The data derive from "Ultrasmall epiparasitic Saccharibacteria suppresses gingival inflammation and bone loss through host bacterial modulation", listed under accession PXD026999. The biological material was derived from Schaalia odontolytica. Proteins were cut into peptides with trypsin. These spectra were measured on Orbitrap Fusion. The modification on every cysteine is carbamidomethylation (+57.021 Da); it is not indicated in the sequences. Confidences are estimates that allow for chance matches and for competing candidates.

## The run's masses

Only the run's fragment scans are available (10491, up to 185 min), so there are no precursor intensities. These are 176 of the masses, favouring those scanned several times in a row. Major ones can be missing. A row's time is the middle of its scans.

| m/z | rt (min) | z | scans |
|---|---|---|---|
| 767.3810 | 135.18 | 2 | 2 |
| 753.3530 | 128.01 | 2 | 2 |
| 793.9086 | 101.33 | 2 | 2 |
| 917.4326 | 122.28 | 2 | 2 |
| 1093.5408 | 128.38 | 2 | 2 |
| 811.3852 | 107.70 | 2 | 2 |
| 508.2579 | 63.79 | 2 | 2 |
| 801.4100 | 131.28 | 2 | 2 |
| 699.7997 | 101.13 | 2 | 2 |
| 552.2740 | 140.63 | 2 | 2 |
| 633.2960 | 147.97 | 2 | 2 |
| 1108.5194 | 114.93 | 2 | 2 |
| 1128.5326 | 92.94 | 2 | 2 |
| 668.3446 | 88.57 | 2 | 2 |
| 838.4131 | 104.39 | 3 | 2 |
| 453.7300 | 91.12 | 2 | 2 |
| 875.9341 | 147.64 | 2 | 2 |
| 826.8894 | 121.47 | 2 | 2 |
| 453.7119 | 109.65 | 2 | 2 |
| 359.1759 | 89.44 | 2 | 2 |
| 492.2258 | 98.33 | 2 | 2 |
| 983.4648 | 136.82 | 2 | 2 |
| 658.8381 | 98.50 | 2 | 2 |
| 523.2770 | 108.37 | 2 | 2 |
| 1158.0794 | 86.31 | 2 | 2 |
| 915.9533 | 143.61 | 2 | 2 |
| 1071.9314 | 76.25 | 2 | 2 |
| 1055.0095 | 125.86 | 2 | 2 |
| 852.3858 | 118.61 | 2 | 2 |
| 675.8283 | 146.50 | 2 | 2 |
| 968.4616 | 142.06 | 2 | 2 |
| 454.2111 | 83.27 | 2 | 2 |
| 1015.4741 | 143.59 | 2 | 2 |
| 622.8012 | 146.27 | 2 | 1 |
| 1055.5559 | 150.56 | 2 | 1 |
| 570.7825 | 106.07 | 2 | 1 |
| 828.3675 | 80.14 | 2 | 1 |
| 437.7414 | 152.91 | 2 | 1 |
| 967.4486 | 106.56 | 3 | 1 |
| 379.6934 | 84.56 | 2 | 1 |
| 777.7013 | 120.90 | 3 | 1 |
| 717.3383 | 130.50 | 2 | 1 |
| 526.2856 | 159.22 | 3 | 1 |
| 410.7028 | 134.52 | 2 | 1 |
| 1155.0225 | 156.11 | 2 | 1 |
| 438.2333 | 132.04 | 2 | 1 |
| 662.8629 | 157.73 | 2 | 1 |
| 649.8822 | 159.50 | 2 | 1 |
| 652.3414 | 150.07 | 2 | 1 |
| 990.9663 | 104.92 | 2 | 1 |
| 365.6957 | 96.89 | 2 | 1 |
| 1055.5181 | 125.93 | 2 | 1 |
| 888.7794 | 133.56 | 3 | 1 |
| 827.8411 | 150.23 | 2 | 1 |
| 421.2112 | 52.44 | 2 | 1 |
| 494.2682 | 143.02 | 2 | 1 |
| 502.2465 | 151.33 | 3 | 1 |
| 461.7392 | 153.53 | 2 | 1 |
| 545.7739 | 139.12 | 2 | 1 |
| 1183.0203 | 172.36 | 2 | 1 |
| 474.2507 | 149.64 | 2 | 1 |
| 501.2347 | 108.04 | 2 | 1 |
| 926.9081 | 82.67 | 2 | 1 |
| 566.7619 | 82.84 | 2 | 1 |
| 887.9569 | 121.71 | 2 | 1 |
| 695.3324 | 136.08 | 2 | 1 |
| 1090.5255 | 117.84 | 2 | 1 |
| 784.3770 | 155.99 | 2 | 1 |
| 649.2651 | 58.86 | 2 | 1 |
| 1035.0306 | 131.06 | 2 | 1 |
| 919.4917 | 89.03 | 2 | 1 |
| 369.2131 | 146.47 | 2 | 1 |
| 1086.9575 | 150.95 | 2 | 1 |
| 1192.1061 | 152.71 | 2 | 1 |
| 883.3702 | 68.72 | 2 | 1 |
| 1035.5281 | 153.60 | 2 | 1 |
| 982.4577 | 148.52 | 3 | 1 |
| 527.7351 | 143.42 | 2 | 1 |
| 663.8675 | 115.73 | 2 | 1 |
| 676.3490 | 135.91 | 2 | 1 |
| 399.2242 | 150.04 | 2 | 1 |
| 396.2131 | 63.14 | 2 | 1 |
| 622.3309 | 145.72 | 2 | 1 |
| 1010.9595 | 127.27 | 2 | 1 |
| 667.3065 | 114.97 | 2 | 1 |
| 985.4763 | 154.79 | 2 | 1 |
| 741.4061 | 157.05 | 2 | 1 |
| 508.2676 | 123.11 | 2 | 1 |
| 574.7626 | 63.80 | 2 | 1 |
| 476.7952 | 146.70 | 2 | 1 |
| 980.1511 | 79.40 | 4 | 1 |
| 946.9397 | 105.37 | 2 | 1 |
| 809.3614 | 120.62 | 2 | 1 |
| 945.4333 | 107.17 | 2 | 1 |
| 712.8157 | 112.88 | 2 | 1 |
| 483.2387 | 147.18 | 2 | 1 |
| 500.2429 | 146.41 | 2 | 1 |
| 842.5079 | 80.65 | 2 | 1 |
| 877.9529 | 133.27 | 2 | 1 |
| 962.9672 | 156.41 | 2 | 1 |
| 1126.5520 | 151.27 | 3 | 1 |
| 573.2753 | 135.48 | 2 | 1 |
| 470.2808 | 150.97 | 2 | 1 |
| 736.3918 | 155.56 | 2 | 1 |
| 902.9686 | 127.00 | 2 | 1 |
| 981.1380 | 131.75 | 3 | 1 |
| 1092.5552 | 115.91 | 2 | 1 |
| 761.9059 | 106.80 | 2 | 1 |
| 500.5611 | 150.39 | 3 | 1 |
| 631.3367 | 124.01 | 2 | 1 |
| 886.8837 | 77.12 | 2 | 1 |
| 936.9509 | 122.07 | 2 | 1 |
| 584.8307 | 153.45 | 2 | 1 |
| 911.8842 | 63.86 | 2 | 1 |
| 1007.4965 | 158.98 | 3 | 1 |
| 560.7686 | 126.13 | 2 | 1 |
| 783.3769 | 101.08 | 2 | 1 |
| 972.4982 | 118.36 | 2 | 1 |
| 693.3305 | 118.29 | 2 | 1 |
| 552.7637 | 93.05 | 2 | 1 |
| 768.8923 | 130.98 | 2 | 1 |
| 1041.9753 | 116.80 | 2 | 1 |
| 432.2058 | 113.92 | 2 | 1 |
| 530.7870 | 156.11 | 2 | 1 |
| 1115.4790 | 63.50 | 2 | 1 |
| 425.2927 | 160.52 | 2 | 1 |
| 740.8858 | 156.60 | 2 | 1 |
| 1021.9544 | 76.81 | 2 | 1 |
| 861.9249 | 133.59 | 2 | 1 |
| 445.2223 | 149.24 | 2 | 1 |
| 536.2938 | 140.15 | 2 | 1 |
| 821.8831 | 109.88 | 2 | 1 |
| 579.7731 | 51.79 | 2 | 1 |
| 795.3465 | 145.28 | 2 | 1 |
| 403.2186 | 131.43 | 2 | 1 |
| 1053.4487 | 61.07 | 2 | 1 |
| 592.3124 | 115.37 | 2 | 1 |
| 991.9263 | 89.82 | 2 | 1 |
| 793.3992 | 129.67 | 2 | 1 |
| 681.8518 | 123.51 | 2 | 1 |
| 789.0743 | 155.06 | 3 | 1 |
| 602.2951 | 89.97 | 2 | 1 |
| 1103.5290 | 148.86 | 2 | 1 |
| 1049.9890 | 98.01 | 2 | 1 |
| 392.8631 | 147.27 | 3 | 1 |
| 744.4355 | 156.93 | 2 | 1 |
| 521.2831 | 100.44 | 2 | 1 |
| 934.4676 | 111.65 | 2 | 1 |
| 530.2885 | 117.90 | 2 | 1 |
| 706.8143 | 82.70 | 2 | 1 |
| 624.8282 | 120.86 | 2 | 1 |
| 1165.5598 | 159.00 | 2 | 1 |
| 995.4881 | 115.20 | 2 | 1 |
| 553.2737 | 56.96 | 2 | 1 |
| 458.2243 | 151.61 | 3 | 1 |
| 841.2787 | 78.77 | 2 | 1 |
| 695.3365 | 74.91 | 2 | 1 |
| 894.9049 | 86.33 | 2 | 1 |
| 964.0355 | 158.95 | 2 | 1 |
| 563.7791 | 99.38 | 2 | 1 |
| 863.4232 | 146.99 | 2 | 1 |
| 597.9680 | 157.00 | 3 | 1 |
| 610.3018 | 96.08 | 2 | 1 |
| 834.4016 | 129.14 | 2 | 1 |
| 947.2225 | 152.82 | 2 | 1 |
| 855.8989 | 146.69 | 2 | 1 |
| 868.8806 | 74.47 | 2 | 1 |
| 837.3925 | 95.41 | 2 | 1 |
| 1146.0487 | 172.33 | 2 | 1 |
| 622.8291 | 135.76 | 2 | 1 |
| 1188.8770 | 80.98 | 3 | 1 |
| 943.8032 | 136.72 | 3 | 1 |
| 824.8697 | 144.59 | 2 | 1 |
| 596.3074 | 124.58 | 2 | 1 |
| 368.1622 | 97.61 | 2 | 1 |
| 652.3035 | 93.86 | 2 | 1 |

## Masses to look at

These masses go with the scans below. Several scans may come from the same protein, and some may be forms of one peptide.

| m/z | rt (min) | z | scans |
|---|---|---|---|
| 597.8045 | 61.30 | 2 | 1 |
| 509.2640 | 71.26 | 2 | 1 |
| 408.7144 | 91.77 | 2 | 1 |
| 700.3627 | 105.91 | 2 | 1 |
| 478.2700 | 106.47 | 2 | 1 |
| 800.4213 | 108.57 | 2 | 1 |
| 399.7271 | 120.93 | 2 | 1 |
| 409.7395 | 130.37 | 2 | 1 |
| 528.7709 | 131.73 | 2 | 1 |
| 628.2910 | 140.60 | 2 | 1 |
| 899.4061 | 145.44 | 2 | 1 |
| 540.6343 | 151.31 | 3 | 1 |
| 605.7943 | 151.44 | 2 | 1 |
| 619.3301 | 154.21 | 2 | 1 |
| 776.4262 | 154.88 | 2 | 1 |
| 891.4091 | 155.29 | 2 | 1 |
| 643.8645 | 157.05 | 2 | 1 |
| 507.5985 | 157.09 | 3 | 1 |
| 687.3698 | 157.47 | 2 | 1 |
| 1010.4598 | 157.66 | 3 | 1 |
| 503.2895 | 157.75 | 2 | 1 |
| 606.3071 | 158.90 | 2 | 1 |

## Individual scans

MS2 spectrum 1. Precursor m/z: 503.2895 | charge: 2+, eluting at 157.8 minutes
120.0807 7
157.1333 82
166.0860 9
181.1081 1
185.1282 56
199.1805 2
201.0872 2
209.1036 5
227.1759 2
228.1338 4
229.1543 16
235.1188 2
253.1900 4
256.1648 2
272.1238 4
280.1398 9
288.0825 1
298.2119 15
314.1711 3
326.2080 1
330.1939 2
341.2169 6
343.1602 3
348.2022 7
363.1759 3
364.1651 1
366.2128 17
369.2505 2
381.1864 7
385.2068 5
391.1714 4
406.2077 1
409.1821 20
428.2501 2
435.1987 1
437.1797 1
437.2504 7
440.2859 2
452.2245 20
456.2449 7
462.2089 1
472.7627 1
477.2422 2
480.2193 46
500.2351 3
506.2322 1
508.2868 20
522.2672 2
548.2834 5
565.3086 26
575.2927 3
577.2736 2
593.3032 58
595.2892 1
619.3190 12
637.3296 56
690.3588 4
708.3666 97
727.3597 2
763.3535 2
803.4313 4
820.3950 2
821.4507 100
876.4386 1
Assignment: AILAEAAHPL
Posterior probability: 0.99
From: Succinate--CoA ligase [ADP-forming] subunit beta (sucC, A0A0V8RS27)
Peak assignments:
y2	229.15
y3	366.21
y4	437.25
y5	508.29
y6	637.33
y7	708.37
y8	821.45
b2	185.13
b3	298.21
b4	369.25
y3-18	348.20
y6-18	619.32
y7-18	690.36
a2	157.13
internal AH-28	181.11
internal IL-28	199.18
internal AE	201.09
internal AH	209.10
internal IL	227.18
internal HP	235.12
internal AEA	272.12
internal AAH	280.14
internal LAE	314.17
internal AEAA	343.16
internal LAEA	385.21
internal EAAH	409.18

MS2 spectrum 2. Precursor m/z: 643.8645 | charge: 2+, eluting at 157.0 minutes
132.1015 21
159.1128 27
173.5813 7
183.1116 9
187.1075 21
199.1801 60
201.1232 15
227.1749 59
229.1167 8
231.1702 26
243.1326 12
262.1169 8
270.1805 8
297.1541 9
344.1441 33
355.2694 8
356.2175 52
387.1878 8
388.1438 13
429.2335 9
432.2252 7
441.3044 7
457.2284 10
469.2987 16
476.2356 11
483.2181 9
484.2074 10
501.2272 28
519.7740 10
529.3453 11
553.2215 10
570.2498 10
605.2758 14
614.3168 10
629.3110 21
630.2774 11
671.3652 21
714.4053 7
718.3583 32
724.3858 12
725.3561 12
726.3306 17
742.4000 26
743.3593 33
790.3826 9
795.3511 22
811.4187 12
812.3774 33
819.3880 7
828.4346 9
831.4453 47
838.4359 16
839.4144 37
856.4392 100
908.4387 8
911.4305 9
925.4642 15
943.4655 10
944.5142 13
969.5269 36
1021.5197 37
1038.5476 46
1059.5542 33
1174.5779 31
Assignment: LLEISDANISVL
Posterior probability: 0.99
From: Cell division protein FtsZ (ftsZ, A0A0V8RRM9)
Peak assignments:
y1	132.10
y2	231.17
b2	227.17
b3	356.22
b4	469.30
b6	671.37
b7	742.40
b8	856.44
b9	969.53
b7-18	724.39
b8-18	838.44
b8-17	839.41
b10-18	1038.55
a2	199.18
a4	441.30
a7	714.41
internal SV-28	159.11
internal IS-18	183.11
internal SV	187.11
internal IS	201.12
internal LE	243.13
internal ISDA	387.19
internal SDAN	388.14

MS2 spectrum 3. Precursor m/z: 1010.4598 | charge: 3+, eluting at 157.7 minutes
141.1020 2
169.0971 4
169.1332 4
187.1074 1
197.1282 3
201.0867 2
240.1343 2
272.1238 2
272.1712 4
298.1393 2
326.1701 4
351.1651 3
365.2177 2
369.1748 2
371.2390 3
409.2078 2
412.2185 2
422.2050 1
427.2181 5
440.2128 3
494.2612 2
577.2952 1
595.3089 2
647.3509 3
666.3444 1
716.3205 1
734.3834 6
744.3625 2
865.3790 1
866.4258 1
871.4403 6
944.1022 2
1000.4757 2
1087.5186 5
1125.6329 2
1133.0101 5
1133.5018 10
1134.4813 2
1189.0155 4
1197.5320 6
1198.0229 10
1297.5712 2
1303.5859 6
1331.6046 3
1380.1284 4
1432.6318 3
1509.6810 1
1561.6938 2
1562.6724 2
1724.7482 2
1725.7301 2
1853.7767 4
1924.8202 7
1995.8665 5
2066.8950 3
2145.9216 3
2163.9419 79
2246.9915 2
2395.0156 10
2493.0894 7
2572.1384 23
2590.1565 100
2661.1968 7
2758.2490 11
Assignment: EAAPAPVETPAAAEYEESESEHSFEVPR
Posterior probability: 0.99
From: Cell division protein FtsZ (ftsZ, A0A0V8RRM9)
Peak assignments:
y2	272.17
y3	371.24
y5	647.35
y6	734.38
y7	871.44
y8	1000.48
y9	1087.52
y11	1303.59
y12	1432.63
y13	1561.69
y14	1724.75
y15	1853.78
y16	1924.82
y17	1995.87
y18	2066.90
y19	2163.94
y20^2	1133.01
y21^2	1197.53
y22	2493.09
y23	2590.16
y24	2661.20
b2	201.09
b3	272.12
b4	369.17
b5	440.21
b9	866.43
y7-18^2	427.22
y19-18	2145.92
y20-18	2246.99
y21-17^2	1189.02
y23-18	2572.14
b4-18	351.17
b5-18	422.21
a5	412.22
internal AP-28	141.10
internal AP	169.10
internal PV-28	169.13
internal PV	197.13
internal AAP	240.13
internal PVE	326.17
internal PAPV	365.22
internal PAPVE	494.26
internal PAPVET	595.31
y20^2+i	1133.50

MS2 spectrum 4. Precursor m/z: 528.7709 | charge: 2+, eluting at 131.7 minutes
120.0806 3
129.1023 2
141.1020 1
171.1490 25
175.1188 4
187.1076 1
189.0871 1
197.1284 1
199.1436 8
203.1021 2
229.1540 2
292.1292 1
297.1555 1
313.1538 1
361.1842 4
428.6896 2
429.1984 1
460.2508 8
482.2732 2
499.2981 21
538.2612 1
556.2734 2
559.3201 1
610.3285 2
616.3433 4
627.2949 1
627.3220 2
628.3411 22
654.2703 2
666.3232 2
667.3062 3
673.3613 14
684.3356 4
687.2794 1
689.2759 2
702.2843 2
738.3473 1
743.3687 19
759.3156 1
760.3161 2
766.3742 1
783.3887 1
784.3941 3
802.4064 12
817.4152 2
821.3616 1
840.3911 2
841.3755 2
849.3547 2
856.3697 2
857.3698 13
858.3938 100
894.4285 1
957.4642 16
Assignment: VVDDEPNIR
Posterior probability: 0.99
From: Two-component system response regulator (APY09_01330, A0A0V8RY97)
Peak assignments:
y1	175.12
y4	499.30
y5	628.34
y6	743.37
y7	858.39
y8	957.46
b2	199.14
b4	429.20
y4-17	482.27
y5-18	610.33
y7-18	840.39
y7-17	841.38
a2	171.15

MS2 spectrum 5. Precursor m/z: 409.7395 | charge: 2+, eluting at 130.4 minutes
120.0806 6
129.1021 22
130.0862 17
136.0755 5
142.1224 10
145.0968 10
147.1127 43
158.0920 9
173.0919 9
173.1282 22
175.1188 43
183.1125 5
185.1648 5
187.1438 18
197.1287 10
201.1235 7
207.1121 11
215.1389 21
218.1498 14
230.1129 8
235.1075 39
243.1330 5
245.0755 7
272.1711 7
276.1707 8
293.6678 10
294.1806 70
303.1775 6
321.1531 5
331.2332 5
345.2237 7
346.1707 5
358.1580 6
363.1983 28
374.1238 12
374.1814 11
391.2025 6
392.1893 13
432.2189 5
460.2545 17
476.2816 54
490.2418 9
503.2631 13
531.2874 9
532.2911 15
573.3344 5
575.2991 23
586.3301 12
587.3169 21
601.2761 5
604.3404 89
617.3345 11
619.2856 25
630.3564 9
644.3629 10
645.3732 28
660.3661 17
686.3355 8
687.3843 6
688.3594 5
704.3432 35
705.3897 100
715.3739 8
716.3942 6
Assignment: ITQLSTR
Posterior probability: 0.99
From: Cell division protein FtsZ (ftsZ, A0A0V8RRM9)
Peak assignments:
y1	175.12
y3	363.20
y4	476.28
y5	604.34
y6	705.39
b2	215.14
b6	644.36
y1-17	158.09
y3-17	346.17
y5-18	586.33
y5-17	587.32
y5-18^2	293.67
y6-18	687.38
y6-17	688.36
b2-18	197.13
a2	187.14
internal LS-28	173.13
internal LS-18	183.11
internal LS	201.12
internal TQ	230.11

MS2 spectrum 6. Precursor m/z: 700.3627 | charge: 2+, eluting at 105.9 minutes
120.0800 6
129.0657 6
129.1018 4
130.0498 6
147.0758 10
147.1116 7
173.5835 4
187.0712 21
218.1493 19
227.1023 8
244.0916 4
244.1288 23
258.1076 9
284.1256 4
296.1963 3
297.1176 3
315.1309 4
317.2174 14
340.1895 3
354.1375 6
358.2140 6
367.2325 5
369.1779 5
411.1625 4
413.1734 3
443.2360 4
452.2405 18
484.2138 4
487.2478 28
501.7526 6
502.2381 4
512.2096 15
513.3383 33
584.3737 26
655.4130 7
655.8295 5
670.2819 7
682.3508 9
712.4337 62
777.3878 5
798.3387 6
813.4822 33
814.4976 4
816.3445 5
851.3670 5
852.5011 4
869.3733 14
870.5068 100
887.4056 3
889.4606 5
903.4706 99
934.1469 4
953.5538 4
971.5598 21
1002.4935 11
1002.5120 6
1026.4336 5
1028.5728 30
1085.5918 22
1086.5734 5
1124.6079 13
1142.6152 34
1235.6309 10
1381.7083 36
Assignment: AGEGGGTGTGAAPVVAK
Posterior probability: 0.99
From: Cell division protein FtsZ (ftsZ, A0A0V8RRM9)
Peak assignments:
y1	147.11
y2	218.15
y3	317.22
y5	513.34
y6	584.37
y7	655.41
y8	712.43
y9	813.48
y10	870.51
y12	1028.57
y13	1085.59
y14	1142.62
b2	129.07
b3	258.11
b4	315.13
b11	816.34
y1-18	129.10
y14-18	1124.61
b4-18	297.12
b5-18	354.14
b6-18	411.16
b7-18	512.21
b9-18	670.28
b11-18	798.34
b12-18	869.37
internal GE	187.07
internal GEG	244.09
internal PVV	296.20
internal APVV	367.23

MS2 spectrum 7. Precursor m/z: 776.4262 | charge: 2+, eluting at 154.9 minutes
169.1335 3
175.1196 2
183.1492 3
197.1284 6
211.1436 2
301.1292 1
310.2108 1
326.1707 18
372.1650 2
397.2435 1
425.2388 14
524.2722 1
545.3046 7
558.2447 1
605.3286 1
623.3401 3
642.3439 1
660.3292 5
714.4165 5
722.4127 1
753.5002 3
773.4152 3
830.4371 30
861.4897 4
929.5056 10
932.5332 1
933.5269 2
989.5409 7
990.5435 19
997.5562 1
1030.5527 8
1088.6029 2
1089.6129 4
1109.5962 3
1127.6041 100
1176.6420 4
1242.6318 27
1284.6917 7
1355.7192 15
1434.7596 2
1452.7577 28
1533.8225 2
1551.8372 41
Assignment: VPLDPTVGIDAEVAR
Posterior probability: 0.99
From: Succinate--CoA ligase [ADP-forming] subunit beta (sucC, A0A0V8RS27)
Peak assignments:
y1	175.12
y5	545.30
y6	660.33
y7	773.42
y8	830.44
y9	929.51
y10	1030.55
y11	1127.60
y12	1242.63
y13	1355.72
y14	1452.76
b2	197.13
b3	310.21
b4	425.24
b6	623.34
b7	722.41
y11-18	1109.60
y14-18	1434.76
b6-18	605.33
a2	169.13
a4	397.24
prec	1551.84
internal PL-28	183.15
internal PL	211.14
internal PLD	326.17
internal PLDPT	524.27

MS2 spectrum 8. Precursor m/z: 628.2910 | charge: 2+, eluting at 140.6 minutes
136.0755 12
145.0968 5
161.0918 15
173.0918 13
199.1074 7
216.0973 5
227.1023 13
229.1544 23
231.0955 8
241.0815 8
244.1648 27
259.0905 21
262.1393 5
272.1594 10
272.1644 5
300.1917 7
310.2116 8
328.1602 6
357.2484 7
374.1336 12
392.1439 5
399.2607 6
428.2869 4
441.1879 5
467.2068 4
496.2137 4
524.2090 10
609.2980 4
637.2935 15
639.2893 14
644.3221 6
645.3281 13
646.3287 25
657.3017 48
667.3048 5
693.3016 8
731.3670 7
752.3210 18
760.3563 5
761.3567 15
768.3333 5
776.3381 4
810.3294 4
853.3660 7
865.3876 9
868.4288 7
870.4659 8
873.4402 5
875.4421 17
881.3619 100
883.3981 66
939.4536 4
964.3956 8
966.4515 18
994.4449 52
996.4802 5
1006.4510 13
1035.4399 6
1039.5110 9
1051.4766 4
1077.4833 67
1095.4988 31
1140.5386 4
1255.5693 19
Assignment: AAEDHIDEITAA
Posterior probability: 0.99
From: Cell division protein FtsZ (ftsZ, A0A0V8RRM9)
Peak assignments:
y2	161.09
y3	262.14
b5	524.21
b6	637.29
b7	752.32
b8	881.36
b8^2	441.19
b9	994.44
b10	1095.50
y9-18	966.45
b10-18	1077.48
a5	496.21
a6	609.30
a8	853.37
prec	1255.57

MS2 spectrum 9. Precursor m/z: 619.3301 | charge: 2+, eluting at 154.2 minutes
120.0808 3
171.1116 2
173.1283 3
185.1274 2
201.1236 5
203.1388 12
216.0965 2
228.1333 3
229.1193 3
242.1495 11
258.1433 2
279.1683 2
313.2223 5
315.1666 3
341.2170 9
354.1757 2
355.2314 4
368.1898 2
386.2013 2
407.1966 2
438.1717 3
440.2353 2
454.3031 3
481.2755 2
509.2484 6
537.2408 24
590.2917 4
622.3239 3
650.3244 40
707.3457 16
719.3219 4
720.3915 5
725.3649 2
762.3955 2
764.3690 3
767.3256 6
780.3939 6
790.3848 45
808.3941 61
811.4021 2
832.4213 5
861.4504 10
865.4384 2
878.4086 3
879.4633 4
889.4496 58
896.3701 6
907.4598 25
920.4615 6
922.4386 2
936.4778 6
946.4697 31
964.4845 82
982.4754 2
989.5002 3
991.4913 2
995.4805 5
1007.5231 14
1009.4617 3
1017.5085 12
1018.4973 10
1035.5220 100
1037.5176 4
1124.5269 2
Assignment: HDANVIGTVGAIA
Posterior probability: 0.99
From: cysteine-S-conjugate beta-lyase (CYJ22_06580, A0A2I1HZD0)
Peak assignments:
y2	203.14
b4	438.17
b5	537.24
b6	650.32
b7	707.35
b7^2	354.18
b8	808.39
b9	907.46
b10	964.48
b11	1035.52
y2-18	185.13
b8-18	790.38
b9-18	889.45
b10-18	946.47
b11-18	1017.51
b11-17	1018.50
a5	509.25
a8	780.39
a9	879.46
a11	1007.52
internal IG	171.11
internal TV-28	173.13
internal TV	201.12
internal VGA	228.13
internal GAI	242.15
internal GTV	258.14
internal GTVG	315.17
internal VGAI	341.22

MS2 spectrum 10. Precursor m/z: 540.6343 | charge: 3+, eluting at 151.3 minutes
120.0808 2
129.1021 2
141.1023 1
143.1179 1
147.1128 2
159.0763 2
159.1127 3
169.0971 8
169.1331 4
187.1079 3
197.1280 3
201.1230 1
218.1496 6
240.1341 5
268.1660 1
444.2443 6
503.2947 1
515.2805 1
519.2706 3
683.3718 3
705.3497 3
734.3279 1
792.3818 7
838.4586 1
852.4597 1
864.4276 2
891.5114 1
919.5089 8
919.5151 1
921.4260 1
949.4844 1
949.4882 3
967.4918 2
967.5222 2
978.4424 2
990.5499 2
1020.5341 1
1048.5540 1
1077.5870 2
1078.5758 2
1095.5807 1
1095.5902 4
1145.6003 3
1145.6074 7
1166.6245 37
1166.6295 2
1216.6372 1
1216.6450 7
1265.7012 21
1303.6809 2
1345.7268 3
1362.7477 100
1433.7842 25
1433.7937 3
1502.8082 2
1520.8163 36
Assignment: VSAPVAQQRPAAPEAK
Posterior probability: 0.99
From: Cell division protein FtsZ (ftsZ, A0A0V8RRM9)
Peak assignments:
y1	147.11
y2	218.15
y4	444.24
y5	515.28
y7	683.37
y9	967.52
y10	1095.59
y11	1166.63
y12	1265.70
y13	1362.75
y14	1433.78
y15	1520.82
b2	187.11
y1-18	129.10
y2-17	201.12
y10-18	1077.59
y13-17	1345.73
y15-18	1502.81
b2-18	169.10
b3-18	240.13
b9-18	919.51
a2	159.11
internal SA	159.08
internal PV-28	169.13
internal PV	197.13
internal APV	268.17

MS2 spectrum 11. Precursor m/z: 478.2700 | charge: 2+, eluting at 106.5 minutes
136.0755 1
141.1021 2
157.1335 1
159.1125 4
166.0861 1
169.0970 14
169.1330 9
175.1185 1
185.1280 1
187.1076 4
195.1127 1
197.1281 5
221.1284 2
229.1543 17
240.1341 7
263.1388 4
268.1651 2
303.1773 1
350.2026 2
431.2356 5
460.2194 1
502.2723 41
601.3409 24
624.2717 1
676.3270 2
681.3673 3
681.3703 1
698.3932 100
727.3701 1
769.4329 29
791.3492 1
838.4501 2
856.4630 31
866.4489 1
Compared with scan 10, the neutral mass is about 664.36 Da lighter. Recurring here: that scan's b2. Shifted by that mass: that scan's y10 to 431.24 (y3 here), y11 to 502.27 (y4 here), y12 to 601.34 (y5 here), y13 to 698.39 (y6 here), y14 to 769.43 (y7 here).
Assignment: VSAPVAQQR
Posterior probability: 0.99
From: Cell division protein FtsZ (ftsZ, A0A0V8RRM9)
Peak assignments:
y1	175.12
y2	303.18
y3	431.24
y4	502.27
y5	601.34
y6	698.39
y7	769.43
y8	856.46
b2	187.11
y6-17	681.37
y8-18	838.45
b2-18	169.10
b3-18	240.13
a2	159.11
internal PV-28	169.13
internal PV	197.13
internal APV	268.17

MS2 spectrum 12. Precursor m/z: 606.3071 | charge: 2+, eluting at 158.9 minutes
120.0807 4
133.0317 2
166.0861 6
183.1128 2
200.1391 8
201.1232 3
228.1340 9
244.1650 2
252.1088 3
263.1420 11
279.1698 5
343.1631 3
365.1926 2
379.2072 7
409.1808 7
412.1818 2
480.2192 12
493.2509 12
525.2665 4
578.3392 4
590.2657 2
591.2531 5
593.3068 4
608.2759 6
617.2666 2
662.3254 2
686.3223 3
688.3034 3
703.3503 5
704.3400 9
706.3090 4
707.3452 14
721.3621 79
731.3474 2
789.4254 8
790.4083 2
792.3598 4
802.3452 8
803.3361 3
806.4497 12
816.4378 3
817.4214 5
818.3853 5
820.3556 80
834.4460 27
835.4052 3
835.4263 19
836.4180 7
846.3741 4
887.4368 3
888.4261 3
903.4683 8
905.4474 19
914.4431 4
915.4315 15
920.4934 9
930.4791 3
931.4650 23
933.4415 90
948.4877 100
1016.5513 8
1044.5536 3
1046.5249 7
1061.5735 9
Assignment: EAAHPEANIIF
Posterior probability: 0.99
From: Cell division protein FtsZ (ftsZ, A0A0V8RRM9)
Peak assignments:
y1	166.09
y2	279.17
b4	409.18
b7	706.31
b8	820.36
b9	933.44
b10	1046.52
b6-18	617.27
b7-18	688.30
b8-18	802.35
b8-17	803.34
b9-18	915.43
a8	792.36
a9	905.45
internal PEAN	412.18
internal PEANI	525.27
imm(F)	120.08

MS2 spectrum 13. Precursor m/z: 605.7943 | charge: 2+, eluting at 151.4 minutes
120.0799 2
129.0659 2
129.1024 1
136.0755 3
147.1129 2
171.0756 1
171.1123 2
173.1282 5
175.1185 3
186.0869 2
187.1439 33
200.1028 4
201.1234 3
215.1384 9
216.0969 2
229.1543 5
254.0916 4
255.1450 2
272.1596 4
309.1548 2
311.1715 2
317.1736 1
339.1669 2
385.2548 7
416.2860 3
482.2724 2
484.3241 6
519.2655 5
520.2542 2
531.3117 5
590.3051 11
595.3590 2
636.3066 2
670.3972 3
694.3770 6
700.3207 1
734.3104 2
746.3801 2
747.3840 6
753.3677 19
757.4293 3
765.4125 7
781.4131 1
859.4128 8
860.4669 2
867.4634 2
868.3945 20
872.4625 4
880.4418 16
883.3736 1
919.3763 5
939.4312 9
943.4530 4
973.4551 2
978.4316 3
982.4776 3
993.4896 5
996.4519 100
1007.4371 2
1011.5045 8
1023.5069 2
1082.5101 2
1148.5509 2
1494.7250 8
Assignment: TLGADYASWAR
Posterior probability: 0.99
From: cysteine-S-conjugate beta-lyase (CYJ22_06580, A0A2I1HZD0)
Peak assignments:
y1	175.12
y4	519.27
y5	590.31
y6	753.37
y7	868.39
y8	939.43
y9	996.45
b2	215.14
b3	272.16
a2	187.14
internal GA	129.07
internal LG	171.11
imm(Y)	136.08

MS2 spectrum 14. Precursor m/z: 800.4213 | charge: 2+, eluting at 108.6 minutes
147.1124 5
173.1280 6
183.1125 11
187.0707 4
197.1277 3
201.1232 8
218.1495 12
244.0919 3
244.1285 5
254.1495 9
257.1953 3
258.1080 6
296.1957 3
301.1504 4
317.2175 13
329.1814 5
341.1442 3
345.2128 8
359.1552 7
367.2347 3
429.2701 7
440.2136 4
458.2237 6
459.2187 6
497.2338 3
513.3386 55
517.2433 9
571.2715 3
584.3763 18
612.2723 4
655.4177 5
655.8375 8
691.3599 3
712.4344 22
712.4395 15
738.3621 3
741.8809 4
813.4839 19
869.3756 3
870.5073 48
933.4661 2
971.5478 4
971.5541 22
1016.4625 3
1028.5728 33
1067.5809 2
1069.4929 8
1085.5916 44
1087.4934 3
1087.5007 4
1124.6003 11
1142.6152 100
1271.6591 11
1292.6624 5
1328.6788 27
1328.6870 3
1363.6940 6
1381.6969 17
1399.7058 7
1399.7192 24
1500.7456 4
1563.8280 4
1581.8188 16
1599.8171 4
Compared with scan 6, this peptide measures about 200.12 Da heavier. Recurring here: that scan's y6, y7, y8, y9, y10, y12, y13 and y14. Shifted by that mass: that scan's b2 to 329.18 (b4 here), b3 to 458.22 (b5 here), b11 to 1016.46 (b13 here).
Assignment: VTAGEGGGTGTGAAPVVAK
Posterior probability: 0.99
From: Cell division protein FtsZ (ftsZ, A0A0V8RRM9)
Peak assignments:
y1	147.11
y2	218.15
y3	317.22
y5	513.34
y6	584.38
y7	655.42
y8	712.43
y9	813.48
y10	870.51
y11	971.55
y12	1028.57
y13	1085.59
y14	1142.62
y15	1271.66
y16	1328.68
y17	1399.72
b2	201.12
b4	329.18
b5	458.22
b13	1016.46
b14	1087.50
y13-18	1067.58
y14-18	1124.60
y16-18^2	655.84
y17-18	1381.70
y17-18^2	691.36
y18-18^2	741.88
b2-18	183.11
b3-18	254.15
b5-18	440.21
b6-18	497.23
b14-18	1069.49
a2	173.13
internal GE	187.07
internal PV	197.13
internal GEG	244.09
internal AGE	258.11
internal PVV	296.20
internal TGAA	301.15
internal TAGE	359.16
internal APVV	367.23

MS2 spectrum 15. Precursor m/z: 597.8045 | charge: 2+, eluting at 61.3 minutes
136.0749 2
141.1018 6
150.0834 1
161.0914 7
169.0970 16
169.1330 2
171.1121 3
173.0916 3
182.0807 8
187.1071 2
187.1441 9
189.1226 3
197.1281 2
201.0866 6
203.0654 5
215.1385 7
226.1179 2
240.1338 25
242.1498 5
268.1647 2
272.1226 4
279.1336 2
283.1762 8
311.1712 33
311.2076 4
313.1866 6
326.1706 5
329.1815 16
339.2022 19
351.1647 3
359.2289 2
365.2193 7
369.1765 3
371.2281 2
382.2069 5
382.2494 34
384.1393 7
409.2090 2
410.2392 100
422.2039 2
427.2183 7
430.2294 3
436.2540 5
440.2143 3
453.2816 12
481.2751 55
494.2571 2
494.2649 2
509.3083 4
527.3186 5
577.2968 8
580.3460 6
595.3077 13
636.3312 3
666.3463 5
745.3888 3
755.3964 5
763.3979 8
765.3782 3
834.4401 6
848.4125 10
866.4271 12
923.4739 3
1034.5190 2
Relative to scan 3, this peptide measures about 1834.76 Da lighter. Recurring here: that scan's b2, b3, b4, b5 and b9. Moved by the same mass: that scan's y19 to 329.18 (y4 here), y23 to 755.40 (y8 here).
Assignment: EAAPAPVETPAAA
Posterior probability: 0.99
From: Cell division protein FtsZ (ftsZ, A0A0V8RRM9)
Peak assignments:
y2	161.09
y4	329.18
y5	430.23
y8	755.40
y10	923.47
b2	201.09
b3	272.12
b4	369.18
b5	440.21
b7	636.33
b8	765.38
b9	866.43
b11	1034.52
y4-18	311.17
b4-18	351.16
b5-18	422.20
b9-18	848.41
a2	173.09

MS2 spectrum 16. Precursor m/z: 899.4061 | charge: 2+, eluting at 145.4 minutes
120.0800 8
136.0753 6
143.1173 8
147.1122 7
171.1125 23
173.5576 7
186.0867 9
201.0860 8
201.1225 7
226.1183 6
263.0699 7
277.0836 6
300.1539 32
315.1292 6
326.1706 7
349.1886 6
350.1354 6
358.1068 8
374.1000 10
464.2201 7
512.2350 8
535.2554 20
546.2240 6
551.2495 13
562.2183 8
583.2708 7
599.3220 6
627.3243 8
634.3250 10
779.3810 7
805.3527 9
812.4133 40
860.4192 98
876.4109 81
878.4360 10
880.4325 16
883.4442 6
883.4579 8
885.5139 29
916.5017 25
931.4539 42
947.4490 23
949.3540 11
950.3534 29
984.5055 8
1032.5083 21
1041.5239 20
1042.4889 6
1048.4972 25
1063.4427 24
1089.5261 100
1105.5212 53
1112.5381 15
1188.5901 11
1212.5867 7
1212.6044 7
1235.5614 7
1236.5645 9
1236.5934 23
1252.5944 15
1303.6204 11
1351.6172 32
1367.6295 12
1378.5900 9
Assignment: VAEM[Oxidation]DFGTAPEVADAMK
Posterior probability: 0.99
From: cysteine-S-conjugate beta-lyase (CYJ22_06580, A0A2I1HZD0)
Peak assignments:
y1	147.11
y3	349.19
y4	464.22
y5	535.26
y6	634.33
y8	860.42
y9	931.45
y10	1032.51
y11	1089.53
y12	1236.59
y13	1351.62
b2	171.11
b3	300.15
b5	562.22
y15-18^2	805.35
a2	143.12
internal AE	201.09
internal M[Oxidation]D	263.07
internal EM[Oxidation]	277.08
internal PEV	326.17
internal PEVAD	512.24
internal PEVADA	583.27
imm(F)	120.08

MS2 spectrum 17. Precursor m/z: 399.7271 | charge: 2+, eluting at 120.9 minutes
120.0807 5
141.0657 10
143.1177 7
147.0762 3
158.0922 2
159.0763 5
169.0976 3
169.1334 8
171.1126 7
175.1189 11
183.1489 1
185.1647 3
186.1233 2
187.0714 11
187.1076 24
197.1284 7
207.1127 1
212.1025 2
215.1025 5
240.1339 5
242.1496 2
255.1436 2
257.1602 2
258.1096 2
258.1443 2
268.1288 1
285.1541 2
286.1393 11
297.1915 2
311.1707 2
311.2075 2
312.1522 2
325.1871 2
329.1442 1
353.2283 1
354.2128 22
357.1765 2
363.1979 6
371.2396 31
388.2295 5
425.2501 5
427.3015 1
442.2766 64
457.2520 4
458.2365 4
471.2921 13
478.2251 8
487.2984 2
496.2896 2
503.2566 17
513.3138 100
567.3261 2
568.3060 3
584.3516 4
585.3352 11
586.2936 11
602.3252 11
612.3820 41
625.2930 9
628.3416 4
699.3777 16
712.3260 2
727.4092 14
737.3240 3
Assignment: ADVAAPVR
Posterior probability: 0.95
From: Cell division protein FtsZ (ftsZ, A0A0V8RRM9)
Peak assignments:
y1	175.12
y3	371.24
y4	442.28
y5	513.31
y5^2	257.16
y6	612.38
y7	727.41
b2	187.07
b3	286.14
b4	357.18
y1-17	158.09
y3-18	353.23
y3-17	354.21
y4-17	425.25
y5-17	496.29
b3-18	268.13
a2	159.08
a3	258.14
internal VA-28	143.12
internal AP	169.10
internal PV-28	169.13
internal VA	171.11
internal DV-28	187.11
internal PV	197.13
internal DV	215.10
internal AAP	240.13
internal VAA	242.15

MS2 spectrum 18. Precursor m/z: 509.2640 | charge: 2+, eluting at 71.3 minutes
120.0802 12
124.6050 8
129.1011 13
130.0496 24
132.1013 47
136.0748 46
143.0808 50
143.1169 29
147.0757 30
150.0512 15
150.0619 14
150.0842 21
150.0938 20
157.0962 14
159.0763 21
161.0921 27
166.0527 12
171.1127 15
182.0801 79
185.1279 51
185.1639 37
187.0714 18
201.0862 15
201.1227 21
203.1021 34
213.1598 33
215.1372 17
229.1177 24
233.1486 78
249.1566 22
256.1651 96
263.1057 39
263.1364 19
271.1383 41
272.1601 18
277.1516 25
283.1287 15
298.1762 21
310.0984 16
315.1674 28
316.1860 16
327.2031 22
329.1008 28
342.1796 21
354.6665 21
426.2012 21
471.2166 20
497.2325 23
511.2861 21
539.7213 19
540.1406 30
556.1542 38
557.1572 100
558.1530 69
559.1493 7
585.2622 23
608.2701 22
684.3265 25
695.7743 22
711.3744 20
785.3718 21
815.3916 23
Assignment: AAQAEGGVTTL
Posterior probability: 0.99
From: Cell division protein FtsZ (ftsZ, A0A0V8RRM9)
Peak assignments:
y1	132.10
y2	233.15
b2	143.08
b3	271.14
b4	342.18
b5	471.22
b7	585.26
b8	684.33
b9	785.37
y2-18	215.14
y3-18	316.19
internal GGVT	315.17

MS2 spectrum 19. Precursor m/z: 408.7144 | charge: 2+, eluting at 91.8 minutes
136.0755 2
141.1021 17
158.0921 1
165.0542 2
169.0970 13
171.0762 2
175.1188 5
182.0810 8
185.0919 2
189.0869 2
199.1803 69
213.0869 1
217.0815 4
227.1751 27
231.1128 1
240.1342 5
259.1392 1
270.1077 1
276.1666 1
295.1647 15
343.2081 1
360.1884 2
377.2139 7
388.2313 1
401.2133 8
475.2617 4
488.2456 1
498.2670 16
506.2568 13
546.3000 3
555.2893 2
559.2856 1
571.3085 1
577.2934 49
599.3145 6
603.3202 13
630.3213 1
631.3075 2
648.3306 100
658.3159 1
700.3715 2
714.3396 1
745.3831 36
Assignment: APAAETTR
Posterior probability: 0.99
From: Cell division protein FtsZ (ftsZ, A0A0V8RRM9)
Peak assignments:
y1	175.12
y2	276.17
y3	377.21
y4	506.26
y5	577.29
y6	648.33
y7	745.38
b2	169.10
b3	240.13
y1-17	158.09
y2-17	259.14
y3-17	360.19
y4-18	488.25
y5-18	559.29
y6-18	630.32
y6-17	631.31
a2	141.10

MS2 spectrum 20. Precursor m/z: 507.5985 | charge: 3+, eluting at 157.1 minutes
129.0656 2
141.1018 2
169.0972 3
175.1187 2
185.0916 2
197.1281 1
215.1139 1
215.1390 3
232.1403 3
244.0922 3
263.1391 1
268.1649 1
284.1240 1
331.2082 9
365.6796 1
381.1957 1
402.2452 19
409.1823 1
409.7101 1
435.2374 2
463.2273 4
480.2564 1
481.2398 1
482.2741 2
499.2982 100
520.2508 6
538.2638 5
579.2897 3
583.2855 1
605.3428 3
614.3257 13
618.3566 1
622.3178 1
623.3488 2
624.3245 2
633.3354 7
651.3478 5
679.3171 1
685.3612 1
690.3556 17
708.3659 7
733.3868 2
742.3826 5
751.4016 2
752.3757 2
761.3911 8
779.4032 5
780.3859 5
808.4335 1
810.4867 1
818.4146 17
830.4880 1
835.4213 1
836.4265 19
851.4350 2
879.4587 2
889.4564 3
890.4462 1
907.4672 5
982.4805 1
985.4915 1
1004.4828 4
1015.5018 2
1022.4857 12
Assignment: ELTHGLGAGADPAVGR
Posterior probability: 0.99
From: Cell division protein FtsZ (ftsZ, A0A0V8RRM9)
Peak assignments:
y1	175.12
y2	232.14
y3	331.21
y4	402.25
y5	499.30
y6	614.33
y7	685.36
y8	742.38
b4	481.24
b5	538.26
b6	651.35
b7	708.37
b8	779.40
b9	836.43
b10	907.47
b11	1022.49
y2-17	215.11
y5-17	482.27
b4-18	463.23
b5-18	520.25
b6-18	633.34
b7-18	690.36
b8-18	761.39
b8-18^2	381.20
b9-18	818.41
b9-18^2	409.71
b10-18	889.46
b11-18	1004.48
a2	215.14
a6	623.35
a9	808.43
internal GA	129.07
internal PA-28	141.10
internal PA	169.10
internal GAD	244.09
internal PAV	268.16
internal ADP	284.12

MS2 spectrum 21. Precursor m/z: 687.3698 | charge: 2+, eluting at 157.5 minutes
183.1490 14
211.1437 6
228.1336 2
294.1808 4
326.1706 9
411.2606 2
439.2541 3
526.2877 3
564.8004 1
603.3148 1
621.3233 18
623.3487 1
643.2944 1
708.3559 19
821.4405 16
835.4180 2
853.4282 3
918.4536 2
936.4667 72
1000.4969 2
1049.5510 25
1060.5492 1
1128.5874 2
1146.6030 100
Assignment: AGVPIDLSPTEFK
Posterior probability: 0.99
From: Two-component system response regulator (APY09_01330, A0A0V8RY97)
Peak assignments:
y2	294.18
y5	621.32
y6	708.36
y7	821.44
y8	936.47
y9	1049.55
y10	1146.60
b3	228.13
y5-18	603.31
y8-18	918.45
y10-18	1128.59
y10-18^2	564.80
internal PI-28	183.15
internal PI	211.14
internal PID	326.17
internal PIDL	439.25
internal PIDLS	526.29

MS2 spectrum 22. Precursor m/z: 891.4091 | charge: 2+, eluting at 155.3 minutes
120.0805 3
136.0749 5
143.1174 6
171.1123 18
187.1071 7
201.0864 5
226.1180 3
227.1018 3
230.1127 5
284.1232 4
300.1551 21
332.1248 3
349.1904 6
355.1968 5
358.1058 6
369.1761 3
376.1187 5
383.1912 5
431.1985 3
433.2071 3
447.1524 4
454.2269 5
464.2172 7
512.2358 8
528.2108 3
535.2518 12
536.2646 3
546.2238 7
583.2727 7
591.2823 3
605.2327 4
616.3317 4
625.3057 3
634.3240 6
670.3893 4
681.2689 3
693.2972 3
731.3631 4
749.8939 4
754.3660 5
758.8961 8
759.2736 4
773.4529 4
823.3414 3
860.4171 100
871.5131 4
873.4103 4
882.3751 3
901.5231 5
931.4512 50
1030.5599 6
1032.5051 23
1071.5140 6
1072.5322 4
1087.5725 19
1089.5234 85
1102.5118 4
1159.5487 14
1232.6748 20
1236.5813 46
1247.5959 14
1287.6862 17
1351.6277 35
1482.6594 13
Against scan 16, the neutral mass is about 15.99 Da lighter. The peaks in common include that scan's y5, y6, y8, y9, y10, y11, y12 and y13. Shifted by that mass: scan 16's b5 to 546.22.
Assignment: VAEMDFGTAPEVADAMK
Posterior probability: 0.99
From: cysteine-S-conjugate beta-lyase (CYJ22_06580, A0A2I1HZD0)
Peak assignments:
y3	349.19
y4	464.22
y5	535.25
y6	634.32
y8	860.42
y9	931.45
y10	1032.51
y11	1089.52
y12	1236.58
y13	1351.63
y14	1482.66
b2	171.11
b3	300.16
b4	431.20
b5	546.22
b6	693.30
y11-18	1071.51
y11-18^2	536.26
b5-18	528.21
a2	143.12
internal AE	201.09
internal PE	227.10
internal GTA	230.11
internal AEM	332.12
internal EMD-18	358.11
internal EMD	376.12
internal AEMD	447.15
internal PEVAD	512.24
internal PEVADA	583.27
imm(F)	120.08

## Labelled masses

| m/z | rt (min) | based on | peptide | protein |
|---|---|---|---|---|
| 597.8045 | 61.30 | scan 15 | EAAPAPVETPAAA | ftsZ |
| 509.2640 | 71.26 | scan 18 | AAQAEGGVTTL | ftsZ |
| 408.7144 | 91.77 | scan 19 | APAAETTR | ftsZ |
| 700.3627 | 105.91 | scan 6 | AGEGGGTGTGAAPVVAK | ftsZ |
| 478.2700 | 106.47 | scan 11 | VSAPVAQQR | ftsZ |
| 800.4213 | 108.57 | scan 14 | VTAGEGGGTGTGAAPVVAK | ftsZ |
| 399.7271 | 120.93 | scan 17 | ADVAAPVR | ftsZ |
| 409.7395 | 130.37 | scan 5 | ITQLSTR | ftsZ |
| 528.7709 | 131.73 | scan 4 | VVDDEPNIR | Two-component system response regulator (A0A0V8RY97) |
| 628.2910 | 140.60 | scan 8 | AAEDHIDEITAA | ftsZ |
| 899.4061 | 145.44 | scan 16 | VAEM[Oxidation]DFGTAPEVADAMK | cysteine-S-conjugate beta-lyase (A0A2I1HZD0) |
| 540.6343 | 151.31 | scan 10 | VSAPVAQQRPAAPEAK | ftsZ |
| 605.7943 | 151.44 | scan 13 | TLGADYASWAR | cysteine-S-conjugate beta-lyase (A0A2I1HZD0) |
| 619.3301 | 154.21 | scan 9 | HDANVIGTVGAIA | cysteine-S-conjugate beta-lyase (A0A2I1HZD0) |
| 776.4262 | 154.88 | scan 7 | VPLDPTVGIDAEVAR | sucC |
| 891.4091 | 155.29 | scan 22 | VAEMDFGTAPEVADAMK | cysteine-S-conjugate beta-lyase (A0A2I1HZD0) |
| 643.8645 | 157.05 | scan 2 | LLEISDANISVL | ftsZ |
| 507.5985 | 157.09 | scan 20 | ELTHGLGAGADPAVGR | ftsZ |
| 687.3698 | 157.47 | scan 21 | AGVPIDLSPTEFK | Two-component system response regulator (A0A0V8RY97) |
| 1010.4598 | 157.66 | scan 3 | EAAPAPVETPAAAEYEESESEHSFEVPR | ftsZ |
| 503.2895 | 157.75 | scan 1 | AILAEAAHPL | sucC |
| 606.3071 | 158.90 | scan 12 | EAAHPEANIIF | ftsZ |

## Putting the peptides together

- Scans 1 and 7: 2 peptides of Succinate--CoA ligase [ADP-forming] subunit beta (sucC, A0A0V8RS27). These scans cover residues 143-157 and 362-371 of its 395 residues.
- Scans 2, 3, 5, 6, 8, 10, 11, 12, 14, 15, 17, 18, 19 and 20: 14 peptides of Cell division protein FtsZ (ftsZ, A0A0V8RRM9). These scans cover residues 61-76, 78-89, 98-116, 141-151, 166-177, 281-291, 328-358 and 364-399 of its 417 residues.
- Scans 4 and 21: 2 peptides of Two-component system response regulator (APY09_01330, A0A0V8RY97). These scans cover residues 18-26 and 159-171 of its 240 residues.
- Scans 9, 13, 16 and 22: 3 peptides of cysteine-S-conjugate beta-lyase (CYJ22_06580, A0A2I1HZD0). These scans cover residues 35-51, 273-285 and 359-369 of its 390 residues.